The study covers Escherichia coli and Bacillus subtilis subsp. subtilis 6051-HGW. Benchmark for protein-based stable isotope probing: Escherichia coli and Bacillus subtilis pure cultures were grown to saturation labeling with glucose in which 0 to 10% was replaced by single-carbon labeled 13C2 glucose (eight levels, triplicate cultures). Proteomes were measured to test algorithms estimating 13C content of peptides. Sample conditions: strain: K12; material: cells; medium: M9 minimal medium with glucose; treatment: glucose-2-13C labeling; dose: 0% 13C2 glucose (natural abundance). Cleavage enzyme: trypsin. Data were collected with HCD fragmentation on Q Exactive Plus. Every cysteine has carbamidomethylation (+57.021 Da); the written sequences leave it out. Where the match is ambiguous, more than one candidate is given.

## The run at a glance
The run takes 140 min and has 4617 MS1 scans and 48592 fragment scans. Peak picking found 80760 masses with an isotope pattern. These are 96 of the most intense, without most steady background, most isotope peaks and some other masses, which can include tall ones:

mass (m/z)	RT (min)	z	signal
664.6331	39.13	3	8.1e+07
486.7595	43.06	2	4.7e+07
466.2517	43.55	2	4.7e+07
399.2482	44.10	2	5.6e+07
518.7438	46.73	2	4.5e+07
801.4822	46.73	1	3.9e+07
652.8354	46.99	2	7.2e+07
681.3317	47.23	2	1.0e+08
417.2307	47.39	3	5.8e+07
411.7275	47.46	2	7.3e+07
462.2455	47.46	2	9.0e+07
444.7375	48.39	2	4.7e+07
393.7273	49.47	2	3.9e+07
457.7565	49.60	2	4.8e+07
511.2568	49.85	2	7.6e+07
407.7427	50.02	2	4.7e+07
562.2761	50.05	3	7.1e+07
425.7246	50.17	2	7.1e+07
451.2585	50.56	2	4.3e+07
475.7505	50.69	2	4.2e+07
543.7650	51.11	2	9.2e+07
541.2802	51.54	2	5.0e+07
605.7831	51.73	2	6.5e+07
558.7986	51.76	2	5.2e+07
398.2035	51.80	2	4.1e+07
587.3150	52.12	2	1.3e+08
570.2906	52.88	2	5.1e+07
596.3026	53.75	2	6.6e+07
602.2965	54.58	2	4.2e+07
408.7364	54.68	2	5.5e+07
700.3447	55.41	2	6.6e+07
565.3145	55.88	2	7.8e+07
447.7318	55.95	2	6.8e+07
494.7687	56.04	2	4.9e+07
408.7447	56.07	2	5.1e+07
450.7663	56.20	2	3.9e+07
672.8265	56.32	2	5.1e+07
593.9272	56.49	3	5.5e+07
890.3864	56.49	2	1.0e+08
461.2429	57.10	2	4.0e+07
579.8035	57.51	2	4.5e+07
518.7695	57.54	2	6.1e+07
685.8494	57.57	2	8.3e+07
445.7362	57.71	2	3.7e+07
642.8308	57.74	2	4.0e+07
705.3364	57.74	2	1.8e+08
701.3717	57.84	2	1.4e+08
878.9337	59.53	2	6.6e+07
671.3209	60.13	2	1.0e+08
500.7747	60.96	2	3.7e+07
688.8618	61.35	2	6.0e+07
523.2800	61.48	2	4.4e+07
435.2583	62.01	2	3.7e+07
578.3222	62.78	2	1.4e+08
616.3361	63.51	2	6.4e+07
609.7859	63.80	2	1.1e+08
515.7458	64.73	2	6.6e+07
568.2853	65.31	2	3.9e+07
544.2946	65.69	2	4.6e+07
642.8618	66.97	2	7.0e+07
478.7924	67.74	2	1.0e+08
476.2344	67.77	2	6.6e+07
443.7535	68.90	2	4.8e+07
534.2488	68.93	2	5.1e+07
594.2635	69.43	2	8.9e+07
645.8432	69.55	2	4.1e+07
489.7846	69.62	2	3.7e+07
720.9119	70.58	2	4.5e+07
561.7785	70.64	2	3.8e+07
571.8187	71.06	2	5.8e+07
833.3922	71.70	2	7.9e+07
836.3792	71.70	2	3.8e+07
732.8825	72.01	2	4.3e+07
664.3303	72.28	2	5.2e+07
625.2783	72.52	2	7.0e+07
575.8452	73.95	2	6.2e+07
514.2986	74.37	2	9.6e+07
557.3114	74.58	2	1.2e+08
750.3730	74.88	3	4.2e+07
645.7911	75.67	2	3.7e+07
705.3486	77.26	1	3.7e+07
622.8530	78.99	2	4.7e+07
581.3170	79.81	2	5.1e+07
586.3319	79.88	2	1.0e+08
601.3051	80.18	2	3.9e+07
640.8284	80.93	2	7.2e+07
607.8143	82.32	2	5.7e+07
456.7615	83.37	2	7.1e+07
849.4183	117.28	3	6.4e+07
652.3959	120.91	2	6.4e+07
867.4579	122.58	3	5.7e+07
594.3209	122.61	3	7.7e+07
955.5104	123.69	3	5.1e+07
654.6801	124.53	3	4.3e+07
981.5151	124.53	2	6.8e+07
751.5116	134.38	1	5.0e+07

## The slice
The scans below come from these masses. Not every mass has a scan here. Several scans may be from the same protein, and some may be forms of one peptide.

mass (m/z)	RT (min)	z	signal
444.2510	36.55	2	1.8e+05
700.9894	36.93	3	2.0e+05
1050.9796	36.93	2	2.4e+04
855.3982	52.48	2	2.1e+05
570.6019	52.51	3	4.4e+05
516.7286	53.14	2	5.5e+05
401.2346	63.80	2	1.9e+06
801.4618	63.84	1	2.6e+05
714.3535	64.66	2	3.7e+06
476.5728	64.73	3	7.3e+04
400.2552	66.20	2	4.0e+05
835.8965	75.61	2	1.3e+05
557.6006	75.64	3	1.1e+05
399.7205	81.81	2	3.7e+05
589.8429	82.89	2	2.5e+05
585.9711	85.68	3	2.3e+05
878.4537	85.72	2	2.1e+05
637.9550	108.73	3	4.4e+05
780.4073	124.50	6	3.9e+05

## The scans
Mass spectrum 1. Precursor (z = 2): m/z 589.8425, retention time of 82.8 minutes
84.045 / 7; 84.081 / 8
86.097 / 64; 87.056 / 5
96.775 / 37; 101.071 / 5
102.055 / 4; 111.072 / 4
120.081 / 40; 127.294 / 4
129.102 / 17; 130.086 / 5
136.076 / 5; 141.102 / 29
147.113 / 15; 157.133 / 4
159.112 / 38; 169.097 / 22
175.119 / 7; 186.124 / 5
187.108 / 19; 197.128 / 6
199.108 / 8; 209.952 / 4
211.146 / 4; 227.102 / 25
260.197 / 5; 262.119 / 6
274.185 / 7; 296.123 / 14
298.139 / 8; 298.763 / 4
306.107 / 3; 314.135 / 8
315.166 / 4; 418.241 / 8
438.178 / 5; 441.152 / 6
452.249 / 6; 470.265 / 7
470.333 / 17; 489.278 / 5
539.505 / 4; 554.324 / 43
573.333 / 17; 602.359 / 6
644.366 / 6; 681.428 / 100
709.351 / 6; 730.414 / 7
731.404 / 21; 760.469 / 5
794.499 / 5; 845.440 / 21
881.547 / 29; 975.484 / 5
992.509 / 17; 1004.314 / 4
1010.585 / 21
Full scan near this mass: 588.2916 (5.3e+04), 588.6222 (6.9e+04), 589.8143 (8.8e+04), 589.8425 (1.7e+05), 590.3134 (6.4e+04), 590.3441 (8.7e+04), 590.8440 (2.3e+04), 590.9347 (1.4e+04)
Best candidate: APESLPNPLLK
Conf.: very strong
Next best: none in contention
From: Probable ATP-binding protein YheS (yheS, P63390)
Peak labels:
84.045 / 7 E-H2O immonium; 84.081 / 8 K-NH3 immonium
86.097 / 64 L/I immonium; 87.056 / 5 N immonium
96.775 / 37 n/a; 101.071 / 5 n/a
102.055 / 4 E immonium; 111.072 / 4 n/a
120.081 / 40 n/a; 127.294 / 4 n/a
129.102 / 17 y1-H2O+; 130.086 / 5 y1-NH3+
136.076 / 5 n/a; 141.102 / 29 a2+
147.113 / 15 y1+; 157.133 / 4 n/a
159.112 / 38 n/a; 169.097 / 22 b2+
175.119 / 7 n/a; 186.124 / 5 n/a
187.108 / 19 n/a; 197.128 / 6 n/a
199.108 / 8 internal PE-CO; 209.952 / 4 n/a
211.146 / 4 internal LP; 227.102 / 25 internal PE
260.197 / 5 y2+; 262.119 / 6 n/a
274.185 / 7 n/a; 296.123 / 14 internal PES-H2O
298.139 / 8 b3+; 298.763 / 4 n/a
306.107 / 3 n/a; 314.135 / 8 internal PES
315.166 / 4 n/a; 418.241 / 8 n/a
438.178 / 5 n/a; 441.152 / 6 n/a
452.249 / 6 n/a; 470.265 / 7 n/a
470.333 / 17 y4+; 489.278 / 5 n/a
539.505 / 4 n/a; 554.324 / 43 y10++
573.333 / 17 n/a; 602.359 / 6 n/a
644.366 / 6 n/a; 681.428 / 100 y6+
709.351 / 6 b7+; 730.414 / 7 n/a
731.404 / 21 n/a; 760.469 / 5 n/a
794.499 / 5 n/a; 845.440 / 21 n/a
881.547 / 29 y8+; 975.484 / 5 n/a
992.509 / 17 n/a; 1004.314 / 4 n/a
1010.585 / 21 y9+

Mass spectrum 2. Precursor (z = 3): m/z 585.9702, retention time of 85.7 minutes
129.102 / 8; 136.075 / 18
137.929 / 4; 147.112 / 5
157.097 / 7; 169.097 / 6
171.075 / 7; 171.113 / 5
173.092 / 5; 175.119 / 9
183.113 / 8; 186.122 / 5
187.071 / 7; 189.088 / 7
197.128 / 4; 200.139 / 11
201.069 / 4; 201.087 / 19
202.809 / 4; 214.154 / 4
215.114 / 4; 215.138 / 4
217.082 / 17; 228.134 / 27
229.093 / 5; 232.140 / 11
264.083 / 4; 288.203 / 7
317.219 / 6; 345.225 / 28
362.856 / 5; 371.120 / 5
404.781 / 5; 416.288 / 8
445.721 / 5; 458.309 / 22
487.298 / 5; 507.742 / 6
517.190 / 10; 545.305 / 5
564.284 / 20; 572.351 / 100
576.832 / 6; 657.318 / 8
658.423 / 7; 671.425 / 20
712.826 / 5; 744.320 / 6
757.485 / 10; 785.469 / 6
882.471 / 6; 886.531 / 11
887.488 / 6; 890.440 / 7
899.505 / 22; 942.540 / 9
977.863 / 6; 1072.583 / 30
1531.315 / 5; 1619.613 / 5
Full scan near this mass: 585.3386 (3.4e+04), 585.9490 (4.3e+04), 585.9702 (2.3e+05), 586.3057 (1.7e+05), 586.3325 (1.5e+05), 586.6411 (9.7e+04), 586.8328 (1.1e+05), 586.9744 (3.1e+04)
Best candidate: TDGDQVQINNVNILGR
Conf.: very strong
Next best: none in contention
From: Putative acyl-CoA thioester hydrolase YbhC (ybhC, P46130)
Peak labels:
129.102 / 8 n/a; 136.075 / 18 n/a
137.929 / 4 n/a; 147.112 / 5 n/a
157.097 / 7 n/a; 169.097 / 6 n/a
171.075 / 7 n/a; 171.113 / 5 internal LG
173.092 / 5 n/a; 175.119 / 9 y1+
183.113 / 8 n/a; 186.122 / 5 n/a
187.071 / 7 n/a; 189.088 / 7 a2+
197.128 / 4 n/a; 200.139 / 11 internal QV-CO
201.069 / 4 n/a; 201.087 / 19 n/a
202.809 / 4 n/a; 214.154 / 4 n/a
215.114 / 4 y2-NH3+; 215.138 / 4 n/a
217.082 / 17 b2+; 228.134 / 27 internal QV
229.093 / 5 internal NN; 232.140 / 11 y2+
264.083 / 4 n/a; 288.203 / 7 n/a
317.219 / 6 n/a; 345.225 / 28 y3+
362.856 / 5 n/a; 371.120 / 5 b4-H2O+
404.781 / 5 n/a; 416.288 / 8 n/a
445.721 / 5 n/a; 458.309 / 22 y4+
487.298 / 5 n/a; 507.742 / 6 n/a
517.190 / 10 b5+; 545.305 / 5 n/a
564.284 / 20 n/a; 572.351 / 100 y5+
576.832 / 6 n/a; 657.318 / 8 n/a
658.423 / 7 n/a; 671.425 / 20 y6+
712.826 / 5 n/a; 744.320 / 6 b7+
757.485 / 10 n/a; 785.469 / 6 y7+
882.471 / 6 y8-NH3+; 886.531 / 11 n/a
887.488 / 6 n/a; 890.440 / 7 n/a
899.505 / 22 y8+; 942.540 / 9 n/a
977.863 / 6 n/a; 1072.583 / 30 n/a
1531.315 / 5 n/a; 1619.613 / 5 n/a
Further peaks fit a co-eluting peptide: VGEEVEIVGIK (2+, m/z 586.33): y1+ 147.112, b2+ 157.097, y3+ 317.219, y4+ 416.288, y7+ 757.485, y8+ 886.531, y10+ 1072.583

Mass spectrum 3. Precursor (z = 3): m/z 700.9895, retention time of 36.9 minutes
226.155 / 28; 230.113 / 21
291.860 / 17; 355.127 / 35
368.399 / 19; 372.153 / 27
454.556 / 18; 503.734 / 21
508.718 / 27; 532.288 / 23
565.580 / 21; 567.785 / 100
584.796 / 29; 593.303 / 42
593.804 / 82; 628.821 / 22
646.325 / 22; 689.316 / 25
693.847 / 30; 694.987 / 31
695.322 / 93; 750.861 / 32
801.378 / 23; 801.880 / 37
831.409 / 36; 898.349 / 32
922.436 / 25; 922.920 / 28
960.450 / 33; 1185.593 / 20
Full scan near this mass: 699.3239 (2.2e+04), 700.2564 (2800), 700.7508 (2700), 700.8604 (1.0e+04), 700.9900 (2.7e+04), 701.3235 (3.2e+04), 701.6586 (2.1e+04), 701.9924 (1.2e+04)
Best candidate: QENQTDEAPKENANSAQAR
Conf.: very strong
Next best: none in contention
From: Probable ATP-binding protein YheS (yheS, P63390)
Peak labels:
226.155 / 28 internal PK; 230.113 / 21 a2+
291.860 / 17 n/a; 355.127 / 35 b3-NH3+
368.399 / 19 n/a; 372.153 / 27 b3+
454.556 / 18 n/a; 503.734 / 21 n/a
508.718 / 27 n/a; 532.288 / 23 y5+
565.580 / 21 n/a; 567.785 / 100 n/a
584.796 / 29 y11-NH3++; 593.303 / 42 y11++
593.804 / 82 n/a; 628.821 / 22 y12++
646.325 / 22 y6+; 689.316 / 25 n/a
693.847 / 30 n/a; 694.987 / 31 parent-H2O+++
695.322 / 93 parent-NH3+++; 750.861 / 32 y14++
801.378 / 23 y15++; 801.880 / 37 y15++ M+1
831.409 / 36 y8+; 898.349 / 32 b8-H2O+
922.436 / 25 y17++; 922.920 / 28 n/a
960.450 / 33 y9+; 1185.593 / 20 y11+

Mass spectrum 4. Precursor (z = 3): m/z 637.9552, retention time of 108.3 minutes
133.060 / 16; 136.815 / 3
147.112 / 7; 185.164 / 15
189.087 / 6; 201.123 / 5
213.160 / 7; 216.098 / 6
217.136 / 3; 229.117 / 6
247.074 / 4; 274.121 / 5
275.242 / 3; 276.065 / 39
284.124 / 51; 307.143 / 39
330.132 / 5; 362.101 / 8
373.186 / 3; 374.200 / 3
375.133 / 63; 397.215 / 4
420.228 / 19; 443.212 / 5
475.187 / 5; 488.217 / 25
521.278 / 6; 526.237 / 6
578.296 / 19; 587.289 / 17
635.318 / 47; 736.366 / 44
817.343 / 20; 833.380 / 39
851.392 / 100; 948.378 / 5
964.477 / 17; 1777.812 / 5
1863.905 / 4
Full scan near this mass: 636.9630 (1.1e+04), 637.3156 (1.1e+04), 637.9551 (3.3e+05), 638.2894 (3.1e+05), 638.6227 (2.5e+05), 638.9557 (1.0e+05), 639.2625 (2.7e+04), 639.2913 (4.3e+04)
Best candidate: DCVLVDDMIDTGGTLCK
Conf.: very strong
Next best: none in contention
From: Ribose-phosphate pyrophosphokinase (prs, P0A719)
Peak labels:
133.060 / 16 n/a; 136.815 / 3 n/a
147.112 / 7 y1+; 185.164 / 15 internal VL-CO
189.087 / 6 n/a; 201.123 / 5 internal ID-CO
213.160 / 7 internal VL; 216.098 / 6 internal TGG
217.136 / 3 n/a; 229.117 / 6 internal ID
247.074 / 4 internal DM; 274.121 / 5 internal LC
275.242 / 3 n/a; 276.065 / 39 b2+
284.124 / 51 n/a; 307.143 / 39 y2+
330.132 / 5 internal VDD; 362.101 / 8 internal DDM
373.186 / 3 n/a; 374.200 / 3 n/a
375.133 / 63 b3+; 397.215 / 4 n/a
420.228 / 19 y3+; 443.212 / 5 internal LVDD
475.187 / 5 internal DDMI; 488.217 / 25 b4+
521.278 / 6 y4+; 526.237 / 6 n/a
578.296 / 19 y5+; 587.289 / 17 b5+
635.318 / 47 y6+; 736.366 / 44 y7+
817.343 / 20 b7+; 833.380 / 39 y8-H2O+
851.392 / 100 y8+; 948.378 / 5 b8+
964.477 / 17 y9+; 1777.812 / 5 n/a
1863.905 / 4 n/a

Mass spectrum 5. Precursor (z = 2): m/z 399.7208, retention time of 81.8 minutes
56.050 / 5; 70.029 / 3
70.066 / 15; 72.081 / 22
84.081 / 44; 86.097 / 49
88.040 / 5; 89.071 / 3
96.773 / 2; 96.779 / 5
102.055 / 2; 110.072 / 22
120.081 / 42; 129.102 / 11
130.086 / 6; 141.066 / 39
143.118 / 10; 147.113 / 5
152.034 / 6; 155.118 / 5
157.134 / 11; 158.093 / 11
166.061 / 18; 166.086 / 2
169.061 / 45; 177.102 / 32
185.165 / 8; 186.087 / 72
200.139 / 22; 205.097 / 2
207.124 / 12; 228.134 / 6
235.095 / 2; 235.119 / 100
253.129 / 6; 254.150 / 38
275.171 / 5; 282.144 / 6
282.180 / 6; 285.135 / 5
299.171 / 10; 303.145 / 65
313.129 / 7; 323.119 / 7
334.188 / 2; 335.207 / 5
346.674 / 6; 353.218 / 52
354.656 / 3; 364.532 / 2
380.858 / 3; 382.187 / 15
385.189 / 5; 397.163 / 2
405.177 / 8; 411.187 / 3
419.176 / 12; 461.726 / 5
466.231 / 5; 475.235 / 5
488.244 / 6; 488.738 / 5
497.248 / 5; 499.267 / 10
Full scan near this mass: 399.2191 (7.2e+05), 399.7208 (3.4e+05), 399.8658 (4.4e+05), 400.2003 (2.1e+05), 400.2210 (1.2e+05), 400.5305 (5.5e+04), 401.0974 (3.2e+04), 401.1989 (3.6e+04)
Best candidate: unidentified

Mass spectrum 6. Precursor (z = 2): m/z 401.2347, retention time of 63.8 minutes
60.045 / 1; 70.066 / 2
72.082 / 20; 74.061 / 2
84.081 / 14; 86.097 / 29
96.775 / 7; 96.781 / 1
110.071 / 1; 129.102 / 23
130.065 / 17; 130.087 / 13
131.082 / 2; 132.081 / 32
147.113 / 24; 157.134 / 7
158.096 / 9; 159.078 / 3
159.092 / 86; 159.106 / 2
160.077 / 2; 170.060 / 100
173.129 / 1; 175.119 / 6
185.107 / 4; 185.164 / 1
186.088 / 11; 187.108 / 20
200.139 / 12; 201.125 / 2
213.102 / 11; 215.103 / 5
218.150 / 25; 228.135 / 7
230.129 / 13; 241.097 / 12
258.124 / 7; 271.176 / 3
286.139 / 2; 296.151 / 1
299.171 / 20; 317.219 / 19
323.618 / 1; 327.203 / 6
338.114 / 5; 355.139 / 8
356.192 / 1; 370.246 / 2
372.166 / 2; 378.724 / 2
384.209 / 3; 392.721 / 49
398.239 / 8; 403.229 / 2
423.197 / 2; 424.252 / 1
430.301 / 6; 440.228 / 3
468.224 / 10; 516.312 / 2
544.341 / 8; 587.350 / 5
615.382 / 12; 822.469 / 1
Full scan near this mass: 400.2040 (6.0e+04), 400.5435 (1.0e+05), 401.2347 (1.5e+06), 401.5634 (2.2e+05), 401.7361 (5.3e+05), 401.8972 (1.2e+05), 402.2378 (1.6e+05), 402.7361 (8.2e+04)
Best candidate: WANIVAK
Conf.: very strong
Next best: none in contention
From: Probable transcriptional regulatory protein YeeN (yeeN, Q8X8V5)
Peak labels:
60.045 / 1 n/a; 70.066 / 2 n/a
72.082 / 20 V immonium; 74.061 / 2 n/a
84.081 / 14 K-NH3 immonium; 86.097 / 29 L/I immonium
96.775 / 7 n/a; 96.781 / 1 n/a
110.071 / 1 n/a; 129.102 / 23 y1-H2O+
130.065 / 17 n/a; 130.087 / 13 y1-NH3+
131.082 / 2 n/a; 132.081 / 32 n/a
147.113 / 24 y1+; 157.134 / 7 n/a
158.096 / 9 n/a; 159.078 / 3 n/a
159.092 / 86 W immonium; 159.106 / 2 n/a
160.077 / 2 n/a; 170.060 / 100 n/a
173.129 / 1 n/a; 175.119 / 6 n/a
185.107 / 4 n/a; 185.164 / 1 n/a
186.088 / 11 internal AN; 187.108 / 20 n/a
200.139 / 12 y2-H2O+; 201.125 / 2 y2-NH3+
213.102 / 11 n/a; 215.103 / 5 n/a
218.150 / 25 y2+; 228.135 / 7 internal NI
230.129 / 13 a2+; 241.097 / 12 n/a
258.124 / 7 b2+; 271.176 / 3 n/a
286.139 / 2 n/a; 296.151 / 1 n/a
299.171 / 20 internal ANI; 317.219 / 19 y3+
323.618 / 1 n/a; 327.203 / 6 internal NIV
338.114 / 5 n/a; 355.139 / 8 b3-NH3+
356.192 / 1 n/a; 370.246 / 2 n/a
372.166 / 2 b3+; 378.724 / 2 n/a
384.209 / 3 n/a; 392.721 / 49 parent-NH3++
398.239 / 8 internal ANIV; 403.229 / 2 n/a
423.197 / 2 n/a; 424.252 / 1 n/a
430.301 / 6 y4+; 440.228 / 3 n/a
468.224 / 10 b4-NH3+; 516.312 / 2 n/a
544.341 / 8 y5+; 587.350 / 5 n/a
615.382 / 12 y6+; 822.469 / 1 n/a

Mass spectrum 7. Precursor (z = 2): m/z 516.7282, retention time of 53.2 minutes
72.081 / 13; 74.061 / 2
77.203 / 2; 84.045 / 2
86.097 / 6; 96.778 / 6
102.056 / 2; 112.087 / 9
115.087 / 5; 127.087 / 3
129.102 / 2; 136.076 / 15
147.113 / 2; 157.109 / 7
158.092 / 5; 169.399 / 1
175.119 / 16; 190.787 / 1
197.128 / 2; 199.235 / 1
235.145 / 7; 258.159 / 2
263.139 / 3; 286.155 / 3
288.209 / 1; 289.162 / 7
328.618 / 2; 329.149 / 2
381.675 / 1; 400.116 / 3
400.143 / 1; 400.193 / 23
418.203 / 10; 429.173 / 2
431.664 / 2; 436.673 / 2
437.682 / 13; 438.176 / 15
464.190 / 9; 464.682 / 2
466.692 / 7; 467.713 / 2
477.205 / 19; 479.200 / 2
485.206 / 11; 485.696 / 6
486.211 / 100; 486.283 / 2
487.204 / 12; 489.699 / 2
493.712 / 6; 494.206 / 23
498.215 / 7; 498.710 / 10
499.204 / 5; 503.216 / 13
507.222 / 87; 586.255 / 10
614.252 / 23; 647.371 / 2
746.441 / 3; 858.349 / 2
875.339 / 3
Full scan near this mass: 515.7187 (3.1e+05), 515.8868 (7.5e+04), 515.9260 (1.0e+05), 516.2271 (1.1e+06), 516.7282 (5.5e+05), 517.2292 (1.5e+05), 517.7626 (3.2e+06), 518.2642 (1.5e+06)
Best candidate: NSFHEGDAR
Conf.: moderate
Next best: none in contention
From: Type II methyltransferase M.BglI (bglIM, O68556, Bacillus subtilis), if the peptide is right
Peak labels:
72.081 / 13 n/a; 74.061 / 2 n/a
77.203 / 2 n/a; 84.045 / 2 E-H2O immonium
86.097 / 6 n/a; 96.778 / 6 n/a
102.056 / 2 E immonium; 112.087 / 9 R-NH3 immonium
115.087 / 5 n/a; 127.087 / 3 n/a
129.102 / 2 n/a; 136.076 / 15 n/a
147.113 / 2 n/a; 157.109 / 7 y1-H2O+
158.092 / 5 y1-NH3+; 169.399 / 1 n/a
175.119 / 16 y1+; 190.787 / 1 n/a
197.128 / 2 n/a; 199.235 / 1 n/a
235.145 / 7 n/a; 258.159 / 2 n/a
263.139 / 3 n/a; 286.155 / 3 n/a
288.209 / 1 n/a; 289.162 / 7 n/a
328.618 / 2 n/a; 329.149 / 2 n/a
381.675 / 1 n/a; 400.116 / 3 n/a
400.143 / 1 n/a; 400.193 / 23 y4-H2O+
418.203 / 10 y4+; 429.173 / 2 n/a
431.664 / 2 n/a; 436.673 / 2 n/a
437.682 / 13 n/a; 438.176 / 15 n/a
464.190 / 9 n/a; 464.682 / 2 n/a
466.692 / 7 n/a; 467.713 / 2 n/a
477.205 / 19 n/a; 479.200 / 2 n/a
485.206 / 11 n/a; 485.696 / 6 n/a
486.211 / 100 b4+; 486.283 / 2 n/a
487.204 / 12 n/a; 489.699 / 2 n/a
493.712 / 6 n/a; 494.206 / 23 n/a
498.215 / 7 n/a; 498.710 / 10 n/a
499.204 / 5 n/a; 503.216 / 13 n/a
507.222 / 87 n/a; 586.255 / 10 n/a
614.252 / 23 n/a; 647.371 / 2 n/a
746.441 / 3 n/a; 858.349 / 2 b8+
875.339 / 3 n/a

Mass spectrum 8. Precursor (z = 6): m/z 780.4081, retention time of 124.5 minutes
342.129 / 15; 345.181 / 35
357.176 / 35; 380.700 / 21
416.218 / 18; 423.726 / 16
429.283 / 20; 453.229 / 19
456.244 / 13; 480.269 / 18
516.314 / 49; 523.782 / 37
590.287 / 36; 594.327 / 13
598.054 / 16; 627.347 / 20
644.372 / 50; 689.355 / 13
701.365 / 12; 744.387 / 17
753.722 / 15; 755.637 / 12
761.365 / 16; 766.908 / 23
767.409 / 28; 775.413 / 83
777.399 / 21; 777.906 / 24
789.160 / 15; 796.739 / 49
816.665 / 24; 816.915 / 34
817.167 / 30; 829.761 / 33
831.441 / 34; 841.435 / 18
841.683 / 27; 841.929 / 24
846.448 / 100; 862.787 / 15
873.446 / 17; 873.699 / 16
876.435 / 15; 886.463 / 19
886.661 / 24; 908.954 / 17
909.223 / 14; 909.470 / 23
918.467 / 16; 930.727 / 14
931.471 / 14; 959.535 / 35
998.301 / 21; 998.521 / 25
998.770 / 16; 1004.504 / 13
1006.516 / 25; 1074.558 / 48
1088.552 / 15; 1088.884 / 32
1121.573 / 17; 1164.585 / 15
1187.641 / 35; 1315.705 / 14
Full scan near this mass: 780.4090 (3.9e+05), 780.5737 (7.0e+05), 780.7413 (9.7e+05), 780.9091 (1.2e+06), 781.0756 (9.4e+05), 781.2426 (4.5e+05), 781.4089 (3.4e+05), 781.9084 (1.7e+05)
Best candidate: none found

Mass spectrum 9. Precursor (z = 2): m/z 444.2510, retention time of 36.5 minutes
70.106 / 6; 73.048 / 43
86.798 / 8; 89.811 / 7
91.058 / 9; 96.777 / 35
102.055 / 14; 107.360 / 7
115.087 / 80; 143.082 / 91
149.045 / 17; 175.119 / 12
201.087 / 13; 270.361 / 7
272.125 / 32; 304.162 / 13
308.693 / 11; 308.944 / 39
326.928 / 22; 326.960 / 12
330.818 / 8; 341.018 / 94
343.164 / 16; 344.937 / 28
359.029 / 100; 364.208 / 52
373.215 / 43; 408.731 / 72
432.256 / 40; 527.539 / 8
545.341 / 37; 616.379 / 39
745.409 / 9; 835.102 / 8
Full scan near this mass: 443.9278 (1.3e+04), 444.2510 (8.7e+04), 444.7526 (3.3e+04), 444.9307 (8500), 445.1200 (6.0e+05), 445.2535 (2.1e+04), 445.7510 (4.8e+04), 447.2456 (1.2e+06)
Best candidate: AAEALKER
Conf.: very strong
Next best: none in contention
From: Ribose-phosphate pyrophosphokinase (prs, P0A719)
Peak labels:
70.106 / 6 n/a; 73.048 / 43 n/a
86.798 / 8 n/a; 89.811 / 7 n/a
91.058 / 9 n/a; 96.777 / 35 n/a
102.055 / 14 E immonium; 107.360 / 7 n/a
115.087 / 80 a2+; 143.082 / 91 b2+
149.045 / 17 n/a; 175.119 / 12 y1+
201.087 / 13 internal AE; 270.361 / 7 n/a
272.125 / 32 b3+; 304.162 / 13 y2+
308.693 / 11 y5++; 308.944 / 39 n/a
326.928 / 22 n/a; 326.960 / 12 n/a
330.818 / 8 n/a; 341.018 / 94 n/a
343.164 / 16 b4+; 344.937 / 28 n/a
359.029 / 100 n/a; 364.208 / 52 y6-H2O++
373.215 / 43 y6++; 408.731 / 72 y7++
432.256 / 40 y3+; 527.539 / 8 n/a
545.341 / 37 y4+; 616.379 / 39 y5+
745.409 / 9 n/a; 835.102 / 8 n/a

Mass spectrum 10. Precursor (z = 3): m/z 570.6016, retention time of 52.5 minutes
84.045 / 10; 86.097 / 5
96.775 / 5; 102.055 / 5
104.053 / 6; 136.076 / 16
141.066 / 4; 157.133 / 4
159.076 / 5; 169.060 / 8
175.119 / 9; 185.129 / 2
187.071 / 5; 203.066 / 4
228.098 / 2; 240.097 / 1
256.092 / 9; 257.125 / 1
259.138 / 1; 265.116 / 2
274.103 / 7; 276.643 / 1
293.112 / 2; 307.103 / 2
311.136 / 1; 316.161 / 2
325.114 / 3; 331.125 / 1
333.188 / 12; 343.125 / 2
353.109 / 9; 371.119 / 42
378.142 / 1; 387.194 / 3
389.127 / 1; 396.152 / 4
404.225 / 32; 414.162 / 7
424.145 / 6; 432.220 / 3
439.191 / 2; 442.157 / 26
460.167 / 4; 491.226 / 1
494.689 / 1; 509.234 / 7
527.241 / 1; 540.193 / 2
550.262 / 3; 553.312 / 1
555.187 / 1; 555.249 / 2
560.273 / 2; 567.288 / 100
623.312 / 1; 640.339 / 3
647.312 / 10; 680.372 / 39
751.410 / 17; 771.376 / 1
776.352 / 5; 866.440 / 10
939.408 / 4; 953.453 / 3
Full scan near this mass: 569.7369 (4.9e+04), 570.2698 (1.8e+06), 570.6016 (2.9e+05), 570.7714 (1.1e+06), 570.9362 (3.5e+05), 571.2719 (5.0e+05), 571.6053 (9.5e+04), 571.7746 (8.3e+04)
Best candidate: LAQQQAMYESQQER
Conf.: strong
Next best: none in contention
From: Probable ATP-binding protein YheS (yheS, P63390)
Peak labels:
84.045 / 10 E-H2O immonium; 86.097 / 5 L/I immonium
96.775 / 5 n/a; 102.055 / 5 E immonium
104.053 / 6 M immonium; 136.076 / 16 Y immonium
141.066 / 4 n/a; 157.133 / 4 a2+
159.076 / 5 n/a; 169.060 / 8 n/a
175.119 / 9 y1+; 185.129 / 2 b2+
187.071 / 5 n/a; 203.066 / 4 n/a
228.098 / 2 n/a; 240.097 / 1 n/a
256.092 / 9 n/a; 257.125 / 1 n/a
259.138 / 1 n/a; 265.116 / 2 n/a
274.103 / 7 n/a; 276.643 / 1 n/a
293.112 / 2 n/a; 307.103 / 2 n/a
311.136 / 1 n/a; 316.161 / 2 n/a
325.114 / 3 n/a; 331.125 / 1 n/a
333.188 / 12 n/a; 343.125 / 2 n/a
353.109 / 9 n/a; 371.119 / 42 n/a
378.142 / 1 n/a; 387.194 / 3 n/a
389.127 / 1 n/a; 396.152 / 4 n/a
404.225 / 32 n/a; 414.162 / 7 n/a
424.145 / 6 n/a; 432.220 / 3 y3+
439.191 / 2 n/a; 442.157 / 26 n/a
460.167 / 4 n/a; 491.226 / 1 n/a
494.689 / 1 n/a; 509.234 / 7 n/a
527.241 / 1 n/a; 540.193 / 2 n/a
550.262 / 3 n/a; 553.312 / 1 n/a
555.187 / 1 n/a; 555.249 / 2 n/a
560.273 / 2 y4+; 567.288 / 100 n/a
623.312 / 1 b6-NH3+; 640.339 / 3 b6+
647.312 / 10 y5+; 680.372 / 39 n/a
751.410 / 17 n/a; 771.376 / 1 b7+
776.352 / 5 y6+; 866.440 / 10 n/a
939.408 / 4 y7+; 953.453 / 3 n/a
Further peaks fit a co-eluting peptide: EGSDAIYAGTR (2+, m/z 570.27): b2+ 187.071, b3+ 274.103, y3+ 333.188, b4+ 389.127, y4+ 404.225, b5+ 460.167, y5+ 567.288, y6+ 680.372, y7+ 751.410, y8+ 866.440

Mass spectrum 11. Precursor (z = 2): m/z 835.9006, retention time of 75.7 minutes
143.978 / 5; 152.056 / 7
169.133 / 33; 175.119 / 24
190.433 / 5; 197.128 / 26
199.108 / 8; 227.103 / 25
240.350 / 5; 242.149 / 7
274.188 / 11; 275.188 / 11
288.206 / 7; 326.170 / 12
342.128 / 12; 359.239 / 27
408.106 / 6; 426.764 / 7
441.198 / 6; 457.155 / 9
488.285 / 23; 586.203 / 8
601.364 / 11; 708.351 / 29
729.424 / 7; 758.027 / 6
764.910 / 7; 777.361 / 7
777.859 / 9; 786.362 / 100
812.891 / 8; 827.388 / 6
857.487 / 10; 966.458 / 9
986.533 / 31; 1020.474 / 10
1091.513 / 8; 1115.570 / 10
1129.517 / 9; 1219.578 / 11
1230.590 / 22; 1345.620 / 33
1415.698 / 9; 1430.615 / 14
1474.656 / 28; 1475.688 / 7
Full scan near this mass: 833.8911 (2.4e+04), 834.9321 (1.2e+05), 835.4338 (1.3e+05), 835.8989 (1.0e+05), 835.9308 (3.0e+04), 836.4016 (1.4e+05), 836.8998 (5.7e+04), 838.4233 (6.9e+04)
Best candidate: VPEDDEEQQLEALR
Conf.: very strong
Next best: none in contention
From: Bifunctional glutamine synthetase adenylyltransferase/adenylyl-removing enzyme (glnE, Q8XBM3)
Peak labels:
143.978 / 5 n/a; 152.056 / 7 n/a
169.133 / 33 a2+; 175.119 / 24 y1+
190.433 / 5 n/a; 197.128 / 26 b2+
199.108 / 8 internal PE-CO; 227.103 / 25 internal PE
240.350 / 5 n/a; 242.149 / 7 internal QL
274.188 / 11 n/a; 275.188 / 11 n/a
288.206 / 7 y2+; 326.170 / 12 b3+
342.128 / 12 internal PED; 359.239 / 27 y3+
408.106 / 6 n/a; 426.764 / 7 n/a
441.198 / 6 b4+; 457.155 / 9 internal PEDD
488.285 / 23 y4+; 586.203 / 8 n/a
601.364 / 11 y5+; 708.351 / 29 n/a
729.424 / 7 y6+; 758.027 / 6 n/a
764.910 / 7 n/a; 777.361 / 7 y13-H2O++
777.859 / 9 y13-NH3++; 786.362 / 100 y13++
812.891 / 8 n/a; 827.388 / 6 parent-NH3++
857.487 / 10 y7+; 966.458 / 9 n/a
986.533 / 31 y8+; 1020.474 / 10 n/a
1091.513 / 8 n/a; 1115.570 / 10 y9+
1129.517 / 9 n/a; 1219.578 / 11 n/a
1230.590 / 22 y10+; 1345.620 / 33 y11+
1415.698 / 9 n/a; 1430.615 / 14 n/a
1474.656 / 28 y12+; 1475.688 / 7 n/a

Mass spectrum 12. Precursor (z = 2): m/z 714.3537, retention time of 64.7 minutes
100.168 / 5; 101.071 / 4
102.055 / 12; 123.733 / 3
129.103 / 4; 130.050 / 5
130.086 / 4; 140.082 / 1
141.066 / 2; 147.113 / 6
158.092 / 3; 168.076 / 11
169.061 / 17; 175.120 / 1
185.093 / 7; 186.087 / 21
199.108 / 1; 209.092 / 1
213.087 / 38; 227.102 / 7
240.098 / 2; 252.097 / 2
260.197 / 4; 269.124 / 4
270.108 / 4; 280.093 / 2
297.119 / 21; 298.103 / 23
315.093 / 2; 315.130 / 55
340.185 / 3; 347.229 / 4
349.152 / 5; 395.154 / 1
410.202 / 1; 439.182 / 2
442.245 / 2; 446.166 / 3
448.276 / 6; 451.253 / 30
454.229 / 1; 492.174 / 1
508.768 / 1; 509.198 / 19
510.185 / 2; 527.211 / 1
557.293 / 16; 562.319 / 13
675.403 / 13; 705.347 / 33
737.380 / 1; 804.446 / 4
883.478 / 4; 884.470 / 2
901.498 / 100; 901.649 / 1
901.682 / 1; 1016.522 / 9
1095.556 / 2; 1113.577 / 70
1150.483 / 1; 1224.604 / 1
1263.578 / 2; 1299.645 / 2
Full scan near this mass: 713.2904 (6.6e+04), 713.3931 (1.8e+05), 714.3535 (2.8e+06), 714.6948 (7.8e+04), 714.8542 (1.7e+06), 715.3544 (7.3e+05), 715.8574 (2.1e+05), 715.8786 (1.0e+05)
Best candidate: QGEPDPELNTSLK
Conf.: very strong
Next best: none in contention
From: Probable transcriptional regulatory protein YeeN (yeeN, Q8X8V5)
Peak labels:
100.168 / 5 n/a; 101.071 / 4 a1+
102.055 / 12 E immonium; 123.733 / 3 n/a
129.103 / 4 y1-H2O+; 130.050 / 5 n/a
130.086 / 4 y1-NH3+; 140.082 / 1 n/a
141.066 / 2 n/a; 147.113 / 6 y1+
158.092 / 3 a2+; 168.076 / 11 b2-H2O+
169.061 / 17 b2-NH3+; 175.120 / 1 n/a
185.093 / 7 internal PD-CO; 186.087 / 21 b2+
199.108 / 1 internal EP-CO; 209.092 / 1 internal EP-H2O
213.087 / 38 internal PD; 227.102 / 7 internal EP
240.098 / 2 n/a; 252.097 / 2 n/a
260.197 / 4 y2+; 269.124 / 4 n/a
270.108 / 4 n/a; 280.093 / 2 n/a
297.119 / 21 b3-H2O+; 298.103 / 23 b3-NH3+
315.093 / 2 n/a; 315.130 / 55 b3+
340.185 / 3 internal PEL; 347.229 / 4 y3+
349.152 / 5 n/a; 395.154 / 1 b4-NH3+
410.202 / 1 n/a; 439.182 / 2 internal EPDP
442.245 / 2 y8-H2O++; 446.166 / 3 n/a
448.276 / 6 y4+; 451.253 / 30 y8++
454.229 / 1 internal PELN; 492.174 / 1 n/a
508.768 / 1 y9++; 509.198 / 19 b5-H2O+
510.185 / 2 b5-NH3+; 527.211 / 1 b5+
557.293 / 16 y10++; 562.319 / 13 y5+
675.403 / 13 y6+; 705.347 / 33 parent-H2O++
737.380 / 1 n/a; 804.446 / 4 y7+
883.478 / 4 n/a; 884.470 / 2 y8-NH3+
901.498 / 100 y8+; 901.649 / 1 n/a
901.682 / 1 n/a; 1016.522 / 9 y9+
1095.556 / 2 n/a; 1113.577 / 70 y10+
1150.483 / 1 n/a; 1224.604 / 1 y11-H2O+
1263.578 / 2 b12-H2O+; 1299.645 / 2 y12+

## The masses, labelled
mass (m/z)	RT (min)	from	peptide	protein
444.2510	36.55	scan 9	AAEALKER	prs
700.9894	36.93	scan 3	QENQTDEAPKENANSAQAR	yheS
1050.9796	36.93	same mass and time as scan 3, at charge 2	QENQTDEAPKENANSAQAR	yheS
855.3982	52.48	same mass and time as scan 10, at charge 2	LAQQQAMYESQQER	yheS
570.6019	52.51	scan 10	LAQQQAMYESQQER	yheS
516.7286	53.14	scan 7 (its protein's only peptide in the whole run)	NSFHEGDAR (uncertain)	bglIM, if the peptide is right (rests on one peptide)
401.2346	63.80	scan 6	WANIVAK	yeeN
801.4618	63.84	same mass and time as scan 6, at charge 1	WANIVAK	yeeN
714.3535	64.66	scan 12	QGEPDPELNTSLK	yeeN
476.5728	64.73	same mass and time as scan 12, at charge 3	QGEPDPELNTSLK	yeeN
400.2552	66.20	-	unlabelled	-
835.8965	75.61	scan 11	VPEDDEEQQLEALR	glnE
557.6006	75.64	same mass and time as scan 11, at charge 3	VPEDDEEQQLEALR	glnE
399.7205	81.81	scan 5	unlabelled	-
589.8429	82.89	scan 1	APESLPNPLLK	yheS
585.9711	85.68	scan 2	TDGDQVQINNVNILGR	ybhC
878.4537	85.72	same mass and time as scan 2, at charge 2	TDGDQVQINNVNILGR	ybhC
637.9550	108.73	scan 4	DCVLVDDMIDTGGTLCK	prs
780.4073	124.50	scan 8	unlabelled	-

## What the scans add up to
- Scans 1, 3 and 10: 3 peptides of Probable ATP-binding protein YheS (yheS, P63390). These scans cover residues 242-255, 304-314 and 525-543 of its 637 residues.
- Scans 4 and 9: 2 peptides of Ribose-phosphate pyrophosphokinase (prs, P0A719). These scans cover residues 215-239 of its 315 residues.
- Scans 6 and 12: 2 peptides of Probable transcriptional regulatory protein YeeN (yeeN, Q8X8V5). These scans cover residues 5-11 and 36-48 of its 238 residues.